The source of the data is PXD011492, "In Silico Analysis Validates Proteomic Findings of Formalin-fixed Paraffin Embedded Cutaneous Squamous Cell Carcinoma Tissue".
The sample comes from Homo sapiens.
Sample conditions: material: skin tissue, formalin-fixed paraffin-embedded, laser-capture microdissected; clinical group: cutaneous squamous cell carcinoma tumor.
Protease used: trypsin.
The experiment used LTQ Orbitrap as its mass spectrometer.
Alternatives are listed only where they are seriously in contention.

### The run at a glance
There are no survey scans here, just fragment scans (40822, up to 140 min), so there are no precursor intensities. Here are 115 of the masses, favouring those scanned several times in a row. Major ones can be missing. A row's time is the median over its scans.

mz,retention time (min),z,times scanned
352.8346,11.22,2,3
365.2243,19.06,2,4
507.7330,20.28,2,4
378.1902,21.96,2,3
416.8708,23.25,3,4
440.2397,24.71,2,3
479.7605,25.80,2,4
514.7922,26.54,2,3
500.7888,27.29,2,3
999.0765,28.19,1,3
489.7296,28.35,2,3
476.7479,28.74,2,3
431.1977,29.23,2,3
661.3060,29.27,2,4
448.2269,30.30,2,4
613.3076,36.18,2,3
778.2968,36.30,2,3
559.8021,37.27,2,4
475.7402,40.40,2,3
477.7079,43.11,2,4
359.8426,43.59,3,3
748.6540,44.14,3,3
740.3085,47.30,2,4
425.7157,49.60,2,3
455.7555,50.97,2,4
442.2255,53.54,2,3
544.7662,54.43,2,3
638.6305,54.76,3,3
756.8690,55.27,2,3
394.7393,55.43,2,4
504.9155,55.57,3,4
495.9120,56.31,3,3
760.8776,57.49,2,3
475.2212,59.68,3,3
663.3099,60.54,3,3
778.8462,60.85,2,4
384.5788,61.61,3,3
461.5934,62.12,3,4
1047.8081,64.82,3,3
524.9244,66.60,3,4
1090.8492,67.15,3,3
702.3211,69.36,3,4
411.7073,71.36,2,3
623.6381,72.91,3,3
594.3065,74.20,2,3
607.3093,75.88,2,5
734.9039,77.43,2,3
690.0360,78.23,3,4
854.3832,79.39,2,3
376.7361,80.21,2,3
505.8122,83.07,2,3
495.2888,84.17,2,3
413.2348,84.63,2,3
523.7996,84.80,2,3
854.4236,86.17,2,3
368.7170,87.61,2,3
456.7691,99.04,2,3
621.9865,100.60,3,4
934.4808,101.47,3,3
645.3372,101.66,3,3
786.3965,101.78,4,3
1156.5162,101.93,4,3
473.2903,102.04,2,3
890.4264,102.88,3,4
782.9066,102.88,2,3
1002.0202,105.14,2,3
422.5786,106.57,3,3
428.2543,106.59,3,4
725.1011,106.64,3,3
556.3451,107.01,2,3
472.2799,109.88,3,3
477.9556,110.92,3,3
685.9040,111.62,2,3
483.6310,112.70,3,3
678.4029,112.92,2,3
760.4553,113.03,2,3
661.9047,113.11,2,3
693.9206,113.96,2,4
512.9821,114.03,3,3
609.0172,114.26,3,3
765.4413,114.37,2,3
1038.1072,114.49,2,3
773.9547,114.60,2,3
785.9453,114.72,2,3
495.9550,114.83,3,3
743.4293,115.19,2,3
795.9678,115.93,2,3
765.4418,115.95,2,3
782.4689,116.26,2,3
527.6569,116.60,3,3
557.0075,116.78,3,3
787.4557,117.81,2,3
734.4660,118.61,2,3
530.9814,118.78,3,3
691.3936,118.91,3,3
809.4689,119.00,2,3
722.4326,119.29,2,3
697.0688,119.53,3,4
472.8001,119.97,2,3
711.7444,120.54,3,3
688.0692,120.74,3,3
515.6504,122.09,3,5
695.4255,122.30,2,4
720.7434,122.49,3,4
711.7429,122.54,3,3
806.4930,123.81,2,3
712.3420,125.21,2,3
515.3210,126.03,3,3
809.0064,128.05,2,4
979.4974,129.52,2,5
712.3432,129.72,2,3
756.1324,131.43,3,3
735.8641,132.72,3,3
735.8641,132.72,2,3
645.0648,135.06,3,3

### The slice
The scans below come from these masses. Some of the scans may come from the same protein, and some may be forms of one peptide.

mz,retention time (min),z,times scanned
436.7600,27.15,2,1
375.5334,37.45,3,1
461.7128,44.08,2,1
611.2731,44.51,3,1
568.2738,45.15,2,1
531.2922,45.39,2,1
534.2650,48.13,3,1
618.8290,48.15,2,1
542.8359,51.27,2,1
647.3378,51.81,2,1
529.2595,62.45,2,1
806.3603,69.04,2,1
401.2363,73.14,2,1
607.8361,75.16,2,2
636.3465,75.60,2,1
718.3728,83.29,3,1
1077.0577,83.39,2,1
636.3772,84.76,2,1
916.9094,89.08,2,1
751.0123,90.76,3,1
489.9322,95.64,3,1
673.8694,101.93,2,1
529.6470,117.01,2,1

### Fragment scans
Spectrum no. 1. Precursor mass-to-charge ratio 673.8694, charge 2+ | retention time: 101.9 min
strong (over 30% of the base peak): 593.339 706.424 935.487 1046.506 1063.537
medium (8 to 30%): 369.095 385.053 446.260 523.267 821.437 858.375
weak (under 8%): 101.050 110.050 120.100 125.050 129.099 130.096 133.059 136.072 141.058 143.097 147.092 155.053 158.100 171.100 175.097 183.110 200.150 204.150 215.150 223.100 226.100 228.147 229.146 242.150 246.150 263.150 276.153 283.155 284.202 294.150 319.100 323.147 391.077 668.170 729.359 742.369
Fragment annotation: y2 +AR 246.150 | y5 +FSL 593.339 | y6 +L 706.424 | y7 +D 821.437 | y8 +N 935.487 | y9 +Q 1063.537 | b3 +LGL 284.202 | y9-17 1046.506 | y9-18^2 523.267 | LQ internal 242.150
What it could be:
- LGLQNDLFSLAR (high, 90%)
From: Puromycin-sensitive aminopeptidase (NPEPPS, P55786)

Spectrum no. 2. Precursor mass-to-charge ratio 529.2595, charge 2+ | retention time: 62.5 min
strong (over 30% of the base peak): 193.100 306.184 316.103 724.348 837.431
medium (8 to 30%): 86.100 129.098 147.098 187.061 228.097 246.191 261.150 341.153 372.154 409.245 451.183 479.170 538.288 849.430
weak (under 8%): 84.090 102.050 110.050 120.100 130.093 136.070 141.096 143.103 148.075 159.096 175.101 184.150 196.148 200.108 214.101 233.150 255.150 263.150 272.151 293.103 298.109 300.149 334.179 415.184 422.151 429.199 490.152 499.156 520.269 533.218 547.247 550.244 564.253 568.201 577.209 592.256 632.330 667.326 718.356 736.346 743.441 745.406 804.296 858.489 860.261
Fragment annotation: y3 +YVK 409.245 | y4 +E 538.288 | y5 +E 667.326 | y6 +G 724.348 | y7 +L 837.431 | b2 +[Carbamidomethyl]-YL 334.179 | y4-18 520.269 | a1 193.100 | a2 306.184 | LGEE internal 429.199
What it could be:
- [Carbamidomethyl]-YLGEEYVK (high, 90%)
From: Serotransferrin (TF, P02787)

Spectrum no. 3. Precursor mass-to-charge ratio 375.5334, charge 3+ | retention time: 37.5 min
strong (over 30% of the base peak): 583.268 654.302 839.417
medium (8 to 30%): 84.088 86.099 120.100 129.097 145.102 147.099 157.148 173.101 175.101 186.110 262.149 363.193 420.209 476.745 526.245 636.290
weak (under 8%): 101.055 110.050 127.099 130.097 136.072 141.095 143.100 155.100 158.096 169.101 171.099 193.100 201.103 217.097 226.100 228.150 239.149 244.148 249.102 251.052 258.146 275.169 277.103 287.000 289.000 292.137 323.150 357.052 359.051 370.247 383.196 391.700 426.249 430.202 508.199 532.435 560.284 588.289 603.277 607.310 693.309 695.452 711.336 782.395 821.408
Fragment annotation: y4 526.245 | y5 +G 583.268 | y5^2 292.137 | y6 +A 654.302 | y7 +K 782.395 | y7^2 391.700 | y8 +G 839.417 | y8^2 420.209 | y6-18 636.290 | y8-18 821.408 | imm(Y) 136.072
What it could be:
- TAIGKAGYTDK (very high, 99%)
From: Alpha-enolase (ENO1, P06733)

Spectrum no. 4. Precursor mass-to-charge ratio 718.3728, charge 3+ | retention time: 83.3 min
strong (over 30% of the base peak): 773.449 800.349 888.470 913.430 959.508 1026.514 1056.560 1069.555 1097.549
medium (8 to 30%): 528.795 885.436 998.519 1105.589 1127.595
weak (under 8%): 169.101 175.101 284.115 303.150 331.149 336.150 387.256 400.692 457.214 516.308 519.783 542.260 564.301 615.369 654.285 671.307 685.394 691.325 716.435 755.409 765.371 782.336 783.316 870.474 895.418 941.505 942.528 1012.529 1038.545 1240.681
Fragment annotation: y4 516.308 | y5 +V 615.369 | y7 +GT 773.449 | y8 +D 888.470 | y9 +A 959.508 | y10 +P 1056.560 | y11 +A 1127.595 | y11^2 564.301 | y12 +L 1240.681 | b4 542.260 | b5 +E 671.307 | b6 +E 800.349 | b7 +L 913.430 | b7^2 457.214 | b8 +L 1026.514 | b9 +A 1097.549 | y9-18 941.505 | y10-18 1038.545 | y10-18^2 519.783 | b5-17 654.285 | b6-18 782.336 | b6-17 783.316 | b7-18 895.418 | a7 885.436 | a8 998.519 | a9 1069.555
What it could be:
- [Carbamidomethyl]-AREQEELLAPADGTVELVR (moderate, 70%)
From: Thymidine phosphorylase (TYMP, P19971), if the peptide is right

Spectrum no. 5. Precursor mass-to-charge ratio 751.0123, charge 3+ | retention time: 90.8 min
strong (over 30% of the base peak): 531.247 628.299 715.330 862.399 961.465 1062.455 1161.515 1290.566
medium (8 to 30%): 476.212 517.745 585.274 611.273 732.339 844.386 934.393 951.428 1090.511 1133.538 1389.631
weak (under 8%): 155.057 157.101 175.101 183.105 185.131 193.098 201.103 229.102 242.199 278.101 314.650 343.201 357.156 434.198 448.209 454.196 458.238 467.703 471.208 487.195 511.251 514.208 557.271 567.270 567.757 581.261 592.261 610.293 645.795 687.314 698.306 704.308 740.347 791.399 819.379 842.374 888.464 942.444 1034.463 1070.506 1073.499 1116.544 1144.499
Fragment annotation: y4 434.198 | y5 +P 531.247 | y6 +P 628.299 | y6^2 314.650 | y7 +S 715.330 | y8 +F 862.399 | y9 +V 961.465 | y10 +E 1090.511 | b5 585.274 | b6 +F 732.339 | b7 +S 819.379 | b8 +D 934.393 | b8^2 467.703 | b9 +Q 1062.455 | b10 +V 1161.515 | b10^2 581.261 | b11 +E 1290.566 | b12 +V 1389.631 | y6-18 610.293 | y6-17 611.273 | y7-17 698.306 | y8-18 844.386 | b10-17 1144.499 | a1 193.098 | a9 1034.463
What it could be:
- [Carbamidomethyl]-YGGLHFSDQVEVFSPPGSDR (low, 55%)
- YGGLH[Carbamidomethyl]FSDQVEVFSPPGSDR (very low, 15%)
The site of the modification is ambiguous.
From: Collagen alpha-2(VI) chain (COL6A2, P12110), if the peptide is right

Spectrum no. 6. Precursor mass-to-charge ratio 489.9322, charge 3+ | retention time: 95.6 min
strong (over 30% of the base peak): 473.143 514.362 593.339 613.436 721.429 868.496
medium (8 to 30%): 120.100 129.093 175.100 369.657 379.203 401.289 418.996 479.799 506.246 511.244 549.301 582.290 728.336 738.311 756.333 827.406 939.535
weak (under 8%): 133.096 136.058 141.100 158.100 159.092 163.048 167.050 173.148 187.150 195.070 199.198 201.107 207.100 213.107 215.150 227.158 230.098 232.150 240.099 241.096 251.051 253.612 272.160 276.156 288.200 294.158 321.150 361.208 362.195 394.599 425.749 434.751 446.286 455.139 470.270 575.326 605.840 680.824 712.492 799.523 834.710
Fragment annotation: y3 +FGR 379.203 | y5 +TL 593.339 | y6 +K 721.429 | y7 +F 868.496 | y7^2 434.751 | y8 +A 939.535 | y8^2 470.270 | y10^2 +SA 549.301 | y11^2 +I 605.840 | y5-18 575.326 | y7-18^2 425.749 | b2-18 240.099 | b5-18 511.244 | b6-18 582.290 | ISA internal 272.160
What it could be:
- QEISAAFKTLFGR (very high, 99%)
From: Annexin A5 (ANXA5, P08758)

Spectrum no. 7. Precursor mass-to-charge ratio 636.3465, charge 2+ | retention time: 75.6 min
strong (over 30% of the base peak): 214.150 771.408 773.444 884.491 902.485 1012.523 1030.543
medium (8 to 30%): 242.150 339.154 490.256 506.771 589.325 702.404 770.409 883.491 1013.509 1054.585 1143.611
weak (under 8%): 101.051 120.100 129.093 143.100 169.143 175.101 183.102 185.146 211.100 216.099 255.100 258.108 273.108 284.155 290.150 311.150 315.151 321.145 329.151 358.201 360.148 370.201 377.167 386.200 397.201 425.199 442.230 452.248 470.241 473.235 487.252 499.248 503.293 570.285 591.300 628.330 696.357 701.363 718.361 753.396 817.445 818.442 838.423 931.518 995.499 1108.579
Fragment annotation: y2 +DR 290.150 | y3 +S 377.167 | y4 +L 490.256 | y5 +V 589.325 | y6 +L 702.404 | y7 +A 773.444 | y8 +E 902.485 | y9 +Q 1030.543 | y10 +L 1143.611 | b2 +[Carbamidomethyl]-AL 242.150 | b3 +Q 370.201 | b4 +E 499.248 | b5 +A 570.285 | y3-17 360.148 | y4-17 473.235 | y8-18 884.491 | y9-18 1012.523 | y9-17 1013.509 | y9-18^2 506.771 | a2 214.150 | QE internal 258.108
What it could be:
- [Carbamidomethyl]-ALQEALVLSDR (moderate, 70%)
From: Thymidine phosphorylase (TYMP, P19971), if the peptide is right

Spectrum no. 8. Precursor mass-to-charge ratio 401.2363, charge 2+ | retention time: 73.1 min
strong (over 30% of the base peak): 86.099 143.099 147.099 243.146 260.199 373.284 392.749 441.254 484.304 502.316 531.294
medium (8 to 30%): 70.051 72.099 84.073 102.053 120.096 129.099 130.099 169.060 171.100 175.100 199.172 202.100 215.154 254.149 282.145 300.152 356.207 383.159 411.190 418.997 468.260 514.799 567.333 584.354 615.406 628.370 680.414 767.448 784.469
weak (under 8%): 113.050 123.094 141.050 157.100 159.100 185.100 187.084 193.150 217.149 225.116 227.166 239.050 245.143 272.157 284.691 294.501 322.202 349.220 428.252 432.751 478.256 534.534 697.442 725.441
Fragment annotation: y2 +LK 260.199 | y3 +L 373.284 | y4 +E 502.316 | y5 +L 615.406 | b3 +EGL 300.152 | y4-18 484.304 | b2-18 169.060 | b3-18 282.145 | b4-18 411.190 | a3 272.157 | imm(L/I) 86.099
What it could be:
- EGLELLK (moderate, 80%)
From: Alpha-enolase (ENO1, P06733) (or a close relative), if the peptide is right

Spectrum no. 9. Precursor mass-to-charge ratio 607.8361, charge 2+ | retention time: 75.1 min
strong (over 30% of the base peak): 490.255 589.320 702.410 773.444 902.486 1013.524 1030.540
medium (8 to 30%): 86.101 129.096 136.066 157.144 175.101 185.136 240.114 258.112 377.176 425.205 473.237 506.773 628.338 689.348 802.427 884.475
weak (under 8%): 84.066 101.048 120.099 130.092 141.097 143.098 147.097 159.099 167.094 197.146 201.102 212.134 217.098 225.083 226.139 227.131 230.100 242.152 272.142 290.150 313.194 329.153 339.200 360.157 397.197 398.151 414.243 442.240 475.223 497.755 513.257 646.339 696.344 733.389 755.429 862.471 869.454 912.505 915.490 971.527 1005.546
Fragment annotation: y2 +DR 290.150 | y3 +S 377.176 | y4 +L 490.255 | y5 +V 589.320 | y6 +L 702.410 | y7 +A 773.444 | y8 +E 902.486 | y9 +Q 1030.540 | b5 513.257 | y3-17 360.157 | y4-17 473.237 | y7-18 755.429 | y8-18 884.475 | y9-17 1013.524 | y9-18^2 506.773 | b4-17 425.205
What it could be:
- ALQEALVLSDR (very high, 99%)
From: Thymidine phosphorylase (TYMP, P19971)

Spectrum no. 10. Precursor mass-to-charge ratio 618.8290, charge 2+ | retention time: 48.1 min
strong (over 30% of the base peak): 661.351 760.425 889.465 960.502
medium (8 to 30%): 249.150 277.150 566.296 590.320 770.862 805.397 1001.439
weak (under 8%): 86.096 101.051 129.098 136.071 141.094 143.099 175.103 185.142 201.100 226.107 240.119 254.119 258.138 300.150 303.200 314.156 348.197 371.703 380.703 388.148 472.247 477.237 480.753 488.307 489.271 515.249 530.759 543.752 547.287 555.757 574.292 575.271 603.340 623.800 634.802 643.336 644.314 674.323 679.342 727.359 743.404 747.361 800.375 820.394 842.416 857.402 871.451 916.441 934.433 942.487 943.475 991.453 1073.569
Fragment annotation: y4 489.271 | y5 +T 590.320 | y6 +A 661.351 | y7 +V 760.425 | y8 +E 889.465 | y9 +A 960.502 | y9^2 480.753 | y10 +L 1073.569 | b2 +YL 277.150 | b4 +AE 477.237 | b8 805.397 | b9 +E 934.433 | y4-17 472.247 | y6-18 643.336 | y7-17 743.404 | y7-18^2 371.703 | y8-18 871.451 | y9-18 942.487 | y9-17 943.475 | b9-18 916.441 | AEV internal 300.150 | imm(L/I) 86.096
What it could be:
- YLAEVATGEKR (very high, 99%)
From: 14-3-3 protein gamma (YWHAG, P61981)

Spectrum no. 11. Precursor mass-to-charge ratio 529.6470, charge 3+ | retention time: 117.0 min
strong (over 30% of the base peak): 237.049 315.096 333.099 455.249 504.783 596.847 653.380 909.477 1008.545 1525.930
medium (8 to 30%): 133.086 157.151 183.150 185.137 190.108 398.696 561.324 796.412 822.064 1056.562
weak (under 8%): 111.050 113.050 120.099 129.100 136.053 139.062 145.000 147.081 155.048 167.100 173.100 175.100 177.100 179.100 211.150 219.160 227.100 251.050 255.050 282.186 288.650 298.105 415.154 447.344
Fragment annotation: y7 796.412 | y8 +L 909.477 | y8^2 455.249 | y9 +V 1008.545 | y9^2 504.783 | y10^2 +L 561.324 | y11^2 +A 596.847 | y12^2 +L 653.380 | b3 +ALP 282.186
What it could be:
- ALPLALVLH[Carbamidomethyl]ELGAGR (very low, 30%)
- ALPLALVLHE[Carbamidomethyl]LGAGR (very low, 5%)
The site of the modification is ambiguous.
From: Thymidine phosphorylase (TYMP, P19971), if the peptide is right

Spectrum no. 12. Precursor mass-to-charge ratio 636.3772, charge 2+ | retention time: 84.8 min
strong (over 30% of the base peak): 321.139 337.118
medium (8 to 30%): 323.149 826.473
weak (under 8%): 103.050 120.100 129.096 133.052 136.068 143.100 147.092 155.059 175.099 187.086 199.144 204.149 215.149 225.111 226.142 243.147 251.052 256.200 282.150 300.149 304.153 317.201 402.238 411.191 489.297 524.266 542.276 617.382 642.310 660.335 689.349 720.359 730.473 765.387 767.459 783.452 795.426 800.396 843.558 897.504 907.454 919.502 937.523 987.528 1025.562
Fragment annotation: y5 489.297 | y7 +LK 730.473 | y8 +L 843.558 | b3 +EGL 300.149 | b5 +EL 542.276 | b7 +LK 783.452 | b5-18 524.266 | b9-18 937.523
What it could be:
- EGLELLKTAIGK (high, 90%)
From: Alpha-enolase (ENO1, P06733)

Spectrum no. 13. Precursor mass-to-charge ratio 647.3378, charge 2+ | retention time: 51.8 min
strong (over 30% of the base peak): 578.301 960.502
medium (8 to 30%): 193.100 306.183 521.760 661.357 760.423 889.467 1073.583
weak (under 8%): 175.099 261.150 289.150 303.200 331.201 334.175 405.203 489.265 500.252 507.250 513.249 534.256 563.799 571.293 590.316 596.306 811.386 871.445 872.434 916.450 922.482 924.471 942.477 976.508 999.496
Compared with scan 10, the neutral mass is about 57.02 Da heavier. The peaks in common include that scan's y5, y6, y7, y8, y9 and y10. Shifted by that mass: that scan's b2 to 334.175, b4 to 534.256.
Fragment annotation: y5 590.316 | y6 +A 661.357 | y7 +V 760.423 | y8 +E 889.467 | y9 +A 960.502 | y10 +L 1073.583 | b2 +[Carbamidomethyl]-YL 334.175 | b4 +AE 534.256 | y8-17 872.434 | a2 306.183
What it could be:
- [Carbamidomethyl]-YLAEVATGEKR (high, 85%)
From: 14-3-3 protein gamma (YWHAG, P61981)

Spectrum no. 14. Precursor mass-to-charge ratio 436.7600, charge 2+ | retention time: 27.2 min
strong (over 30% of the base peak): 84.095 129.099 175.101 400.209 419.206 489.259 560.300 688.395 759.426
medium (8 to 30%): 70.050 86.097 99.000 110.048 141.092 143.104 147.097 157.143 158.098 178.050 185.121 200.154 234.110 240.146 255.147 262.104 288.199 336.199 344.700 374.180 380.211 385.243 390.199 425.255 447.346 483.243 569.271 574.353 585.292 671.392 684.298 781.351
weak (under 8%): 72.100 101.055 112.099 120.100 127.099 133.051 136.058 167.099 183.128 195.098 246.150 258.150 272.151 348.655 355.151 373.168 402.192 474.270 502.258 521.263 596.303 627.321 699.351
Fragment annotation: y3 +NEK 390.199 | y4 +V 489.259 | y5 +A 560.300 | y6 +K 688.395 | y6^2 344.700 | y7 +A 759.426 | y3-17 373.168 | imm(L/I) 86.097
What it could be:
- IAKAVNEK (very high, 99%)
From: Alpha-enolase (ENO1, P06733)

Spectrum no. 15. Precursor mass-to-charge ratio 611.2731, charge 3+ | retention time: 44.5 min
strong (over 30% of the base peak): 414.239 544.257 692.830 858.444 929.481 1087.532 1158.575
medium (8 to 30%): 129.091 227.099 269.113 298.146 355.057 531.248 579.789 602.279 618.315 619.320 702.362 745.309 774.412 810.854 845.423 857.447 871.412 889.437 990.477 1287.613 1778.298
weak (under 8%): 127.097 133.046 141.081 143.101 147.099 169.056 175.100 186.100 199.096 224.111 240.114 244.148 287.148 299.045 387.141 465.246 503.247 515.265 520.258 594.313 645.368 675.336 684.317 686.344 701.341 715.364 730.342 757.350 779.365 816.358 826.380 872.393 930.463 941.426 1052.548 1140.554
Fragment annotation: y5 645.368 | y6 +E 774.412 | y7 +D 889.437 | y8 +T 990.477 | y9 +P 1087.532 | y10 +A 1158.575 | y10^2 579.789 | y11 +E 1287.613 | y12^2 +P 692.830 | y7-18 871.412 | y10-18 1140.554 | y12-17^2 684.317 | b2-18 169.056 | PTDEC[Carbamidomethyl]K[Methyl] internal 745.309
What it could be:
- EGTC[Carbamidomethyl]PEAPTDEC[Carbamidomethyl]K[Methyl]PVK (moderate, 80%)
- EGTC[Carbamidomethyl]PEAPTDEC[Carbamidomethyl]KPVK[Methyl] (very low, 5%)
The site of the modification is ambiguous.
From: Serotransferrin (TF, P02787)

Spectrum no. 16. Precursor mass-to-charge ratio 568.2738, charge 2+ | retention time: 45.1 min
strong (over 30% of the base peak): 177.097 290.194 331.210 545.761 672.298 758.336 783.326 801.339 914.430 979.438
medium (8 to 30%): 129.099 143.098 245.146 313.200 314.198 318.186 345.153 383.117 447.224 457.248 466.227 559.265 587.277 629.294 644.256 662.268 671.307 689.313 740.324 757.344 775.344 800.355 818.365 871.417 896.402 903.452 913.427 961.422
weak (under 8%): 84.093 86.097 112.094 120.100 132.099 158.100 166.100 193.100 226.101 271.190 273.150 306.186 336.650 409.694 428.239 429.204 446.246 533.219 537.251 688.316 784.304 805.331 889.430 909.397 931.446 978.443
Fragment annotation: y3 +DRR 446.246 | y6 +ENE 818.365 | y6^2 409.694 | y7 +L 931.446 | y7^2 466.227 | b2 +[Carbamidomethyl]-FL 318.186 | b3 +E 447.224 | b6 +NED 805.331 | b7 +R 961.422 | y2-17 314.198 | y3-18 428.239 | y5-18 671.307 | y5-17^2 336.650 | y6-18 800.355 | y6-17 801.339 | y7-18 913.427 | y7-17 914.430 | b3-18 429.204 | b5-18 672.298 | prec-18^2 559.265 | imm(L/I) 86.097
What it could be:
- [Carbamidomethyl]-FLENEDRR (moderate, 70%)
From: Alpha-1-antitrypsin (SERPINA1, P01009), if the peptide is right

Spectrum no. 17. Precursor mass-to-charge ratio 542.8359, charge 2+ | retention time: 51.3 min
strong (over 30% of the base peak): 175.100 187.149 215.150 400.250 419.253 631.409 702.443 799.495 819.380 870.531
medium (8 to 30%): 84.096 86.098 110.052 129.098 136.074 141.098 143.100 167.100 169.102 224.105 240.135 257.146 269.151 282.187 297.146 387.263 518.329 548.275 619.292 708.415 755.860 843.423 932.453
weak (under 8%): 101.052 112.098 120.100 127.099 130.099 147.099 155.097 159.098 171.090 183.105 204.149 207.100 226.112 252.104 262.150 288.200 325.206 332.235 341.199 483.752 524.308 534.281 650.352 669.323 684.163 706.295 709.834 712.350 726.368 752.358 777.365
Fragment annotation: y3 +SK[Carbamidomethyl]K 419.253 | y4 +V 518.329 | y5 +L 631.409 | y6 +A 702.443 | y7 +P 799.495 | y7^2 400.250 | y8 +A 870.531 | imm(L/I) 86.098
What it could be:
- TIAPALVSK[Carbamidomethyl]K (moderate, 70%)
From: Alpha-enolase (ENO1, P06733), if the peptide is right

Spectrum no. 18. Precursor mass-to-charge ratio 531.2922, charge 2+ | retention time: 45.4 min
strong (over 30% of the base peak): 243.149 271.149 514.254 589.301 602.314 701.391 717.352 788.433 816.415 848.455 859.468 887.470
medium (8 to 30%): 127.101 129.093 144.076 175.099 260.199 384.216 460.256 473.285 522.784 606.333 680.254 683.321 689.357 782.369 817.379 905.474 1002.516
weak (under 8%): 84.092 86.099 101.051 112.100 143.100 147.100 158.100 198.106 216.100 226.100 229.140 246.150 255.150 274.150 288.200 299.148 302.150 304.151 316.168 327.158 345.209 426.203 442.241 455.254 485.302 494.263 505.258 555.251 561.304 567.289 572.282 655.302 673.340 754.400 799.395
Fragment annotation: y2 +AR 246.150 | y4 +QV 473.285 | y5 +E 602.314 | y6 +V 701.391 | y7 +F 848.455 | b3 +[Carbamidomethyl]-RFV 460.256 | b4 +E 589.301 | b5 +Q 717.352 | b6 +V 816.415 | b7 +A 887.470 | b4-17 572.282 | b6-17 799.395 | a6 788.433 | a7 859.468 | prec-17^2 522.784
What it could be:
- [Carbamidomethyl]-RFVEQVAR (moderate, 70%)
From: Collagen alpha-2(VI) chain (COL6A2, P12110), if the peptide is right

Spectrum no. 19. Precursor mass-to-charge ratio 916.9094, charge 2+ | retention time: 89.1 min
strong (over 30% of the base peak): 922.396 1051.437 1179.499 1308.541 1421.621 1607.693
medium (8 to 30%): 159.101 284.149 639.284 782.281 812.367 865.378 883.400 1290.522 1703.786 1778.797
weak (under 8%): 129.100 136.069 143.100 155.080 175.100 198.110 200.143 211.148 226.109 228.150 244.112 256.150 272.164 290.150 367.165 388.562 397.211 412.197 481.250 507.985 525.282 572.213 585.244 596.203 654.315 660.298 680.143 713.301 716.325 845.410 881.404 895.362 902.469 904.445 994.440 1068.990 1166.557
Fragment annotation: y2 +DR 290.150 | y4 +YW 639.284 | y6 +PE 865.378 | y7 +G 922.396 | y8 +E 1051.437 | y9 +Q 1179.499 | y10 +E 1308.541 | y11 +I 1421.621 | y12 +W 1607.693 | b3 +[Carbamidomethyl]-APW 412.197 | b4 +I 525.282 | b5 +E 654.315 | y10-18 1290.522 | GP internal 155.080
What it could be:
- [Carbamidomethyl]-APWIEQEGPEYWDR (moderate, 65%)
From: HLA class I histocompatibility antigen, B alpha chain (HLA-B, P01889), if the peptide is right

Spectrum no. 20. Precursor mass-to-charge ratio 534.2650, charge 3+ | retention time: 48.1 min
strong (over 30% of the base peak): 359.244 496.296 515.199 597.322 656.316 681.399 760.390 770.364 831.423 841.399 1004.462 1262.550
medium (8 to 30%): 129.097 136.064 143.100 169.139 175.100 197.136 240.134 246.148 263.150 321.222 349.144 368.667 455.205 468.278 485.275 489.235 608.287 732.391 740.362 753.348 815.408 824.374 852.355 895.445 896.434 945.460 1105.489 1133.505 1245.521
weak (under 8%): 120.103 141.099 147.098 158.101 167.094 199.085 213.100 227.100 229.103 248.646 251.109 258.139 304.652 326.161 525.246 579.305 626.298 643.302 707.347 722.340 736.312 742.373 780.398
Fragment annotation: y3 +LAR 359.244 | y4 +H 496.296 | y5 +C[Carbamidomethyl] 656.316 | y6 +N 770.364 | y7 +A 841.399 | y8 +Y 1004.462 | y9 +E 1133.505 | y10 +E 1262.550 | b4 468.278 | b5 +E 597.322 | b6 +Y 760.390 | b7 +A 831.423 | b8 +N 945.460 | b9 +C[Carbamidomethyl] 1105.489 | y4-17^2 240.134 | y6-17 753.348 | y7-17 824.374 | y10-17 1245.521 | b3-18 321.222 | b5-18 579.305 | b6-18 742.373 | a6 732.391
What it could be:
- K[Methyl]PVEEYANC[Carbamidomethyl]HLAR (low, 60%)
- KPVE[Methyl]EYANC[Carbamidomethyl]HLAR (very low, 10%)
The site of the modification is ambiguous.
From: Serotransferrin (TF, P02787), if the peptide is right

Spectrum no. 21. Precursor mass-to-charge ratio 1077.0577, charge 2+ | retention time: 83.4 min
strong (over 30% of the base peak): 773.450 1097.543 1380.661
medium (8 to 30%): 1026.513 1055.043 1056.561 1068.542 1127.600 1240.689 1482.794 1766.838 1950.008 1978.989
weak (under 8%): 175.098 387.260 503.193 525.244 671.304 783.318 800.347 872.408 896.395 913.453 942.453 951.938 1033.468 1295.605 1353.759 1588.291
Fragment annotation: y7 773.450 | y10 +PAD 1056.561 | y11 +A 1127.600 | y12 +L 1240.689 | y13 +L 1353.759 | y14 +E 1482.794 | b5 671.304 | b6 +E 800.347 | b8 +LL 1026.513 | b9 +A 1097.543 | b12 +PAD 1380.661 | b16 1766.838 | b18 +LV 1978.989 | b4-17 525.244 | b6-17 783.318 | b7-17 896.395 | prec-17^2 1068.542
What it could be:
- [Carbamidomethyl]-AREQEELLAPADGTVELVR (very low, 30%)
From: Thymidine phosphorylase (TYMP, P19971), if the peptide is right

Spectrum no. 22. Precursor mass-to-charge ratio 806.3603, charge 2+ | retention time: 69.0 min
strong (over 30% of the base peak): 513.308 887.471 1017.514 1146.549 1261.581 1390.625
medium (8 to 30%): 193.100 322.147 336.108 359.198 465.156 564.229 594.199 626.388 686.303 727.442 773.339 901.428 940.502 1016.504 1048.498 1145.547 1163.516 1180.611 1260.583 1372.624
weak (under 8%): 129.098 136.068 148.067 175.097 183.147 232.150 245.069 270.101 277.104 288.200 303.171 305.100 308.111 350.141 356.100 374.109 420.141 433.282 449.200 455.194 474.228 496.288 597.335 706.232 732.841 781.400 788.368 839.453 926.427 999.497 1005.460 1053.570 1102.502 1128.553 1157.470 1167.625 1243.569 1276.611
Fragment annotation: y3 +PSR 359.198 | y4 +D 474.228 | y6 +PD 686.303 | y7 +S 773.339 | y8 +K 901.428 | y9 +F 1048.498 | y10 +D 1163.516 | y11 +L 1276.611 | b3 +[Carbamidomethyl]-YDL 449.200 | b4 +D 564.229 | b7 +FKS 926.427 | b7-17^2 455.194 | b8-18 1005.460 | a1 193.100
What it could be:
- [Carbamidomethyl]-YDLDFKSPDDPSR (moderate, 65%)
- YD[Carbamidomethyl]LDFKSPDDPSR (very low, 10%)
The site of the modification is ambiguous.
From: Alpha-enolase (ENO1, P06733), if the peptide is right

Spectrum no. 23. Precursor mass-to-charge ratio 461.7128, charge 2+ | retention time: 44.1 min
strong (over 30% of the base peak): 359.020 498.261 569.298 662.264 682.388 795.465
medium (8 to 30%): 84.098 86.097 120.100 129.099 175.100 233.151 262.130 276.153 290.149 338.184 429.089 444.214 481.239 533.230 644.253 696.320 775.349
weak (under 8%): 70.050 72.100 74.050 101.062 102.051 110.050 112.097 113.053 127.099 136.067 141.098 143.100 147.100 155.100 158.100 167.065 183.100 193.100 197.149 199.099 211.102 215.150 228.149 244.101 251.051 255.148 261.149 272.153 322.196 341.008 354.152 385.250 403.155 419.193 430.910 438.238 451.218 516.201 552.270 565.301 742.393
Fragment annotation: y2 +DR 290.149 | y3 +E 419.193 | y4 +N 533.230 | y5 +E 662.264 | y6 +L 775.349 | y4-17 516.201 | y5-18 644.253 | imm(L/I) 86.097
What it could be:
- FLENEDR (very high, 99%)
From: Alpha-1-antitrypsin (SERPINA1, P01009)

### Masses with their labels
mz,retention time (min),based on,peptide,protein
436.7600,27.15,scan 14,IAKAVNEK,ENO1
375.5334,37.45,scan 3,TAIGKAGYTDK,ENO1
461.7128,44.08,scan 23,FLENEDR,SERPINA1
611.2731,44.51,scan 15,EGTC[Carbamidomethyl]PEAPTDEC[Carbamidomethyl]K[Methyl]PVK (site uncertain),TF
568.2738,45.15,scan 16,[Carbamidomethyl]-FLENEDRR (uncertain),"SERPINA1, if the peptide is right"
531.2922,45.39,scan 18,[Carbamidomethyl]-RFVEQVAR (uncertain),"COL6A2, if the peptide is right"
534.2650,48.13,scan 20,K[Methyl]PVEEYANC[Carbamidomethyl]HLAR (uncertain),"TF, if the peptide is right"
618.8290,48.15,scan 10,YLAEVATGEKR,YWHAG
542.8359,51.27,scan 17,TIAPALVSK[Carbamidomethyl]K (uncertain),"ENO1, if the peptide is right"
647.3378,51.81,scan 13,[Carbamidomethyl]-YLAEVATGEKR,YWHAG
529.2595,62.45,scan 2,[Carbamidomethyl]-YLGEEYVK,TF
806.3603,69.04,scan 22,[Carbamidomethyl]-YDLDFKSPDDPSR (uncertain),"ENO1, if the peptide is right"
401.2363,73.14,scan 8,EGLELLK (uncertain),"ENO1 (or a close relative), if the peptide is right"
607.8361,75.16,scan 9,ALQEALVLSDR,TYMP
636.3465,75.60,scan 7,[Carbamidomethyl]-ALQEALVLSDR (uncertain),"TYMP, if the peptide is right"
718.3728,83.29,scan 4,[Carbamidomethyl]-AREQEELLAPADGTVELVR (uncertain),"TYMP, if the peptide is right"
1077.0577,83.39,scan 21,[Carbamidomethyl]-AREQEELLAPADGTVELVR (only a guess),"TYMP, if the peptide is right"
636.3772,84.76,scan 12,EGLELLKTAIGK,ENO1
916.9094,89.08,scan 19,[Carbamidomethyl]-APWIEQEGPEYWDR (uncertain),"HLA-B, if the peptide is right"
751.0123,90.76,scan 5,[Carbamidomethyl]-YGGLHFSDQVEVFSPPGSDR (uncertain),"COL6A2, if the peptide is right"
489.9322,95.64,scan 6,QEISAAFKTLFGR,ANXA5
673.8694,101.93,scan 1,LGLQNDLFSLAR,NPEPPS
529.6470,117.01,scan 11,ALPLALVLH[Carbamidomethyl]ELGAGR (only a guess),"TYMP, if the peptide is right"

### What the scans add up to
- Scans 2 and 15: 2 peptides of Serotransferrin (TF, P02787). These scans cover residues 347-362 and 669-676 of its 698 residues. Scan 20 may belong here too.
- Scans 3, 12 and 14: 3 peptides of Alpha-enolase (ENO1, P06733). These scans cover residues 222-239 and 328-335 of its 434 residues. Scans 8, 17 and 22 may belong here too.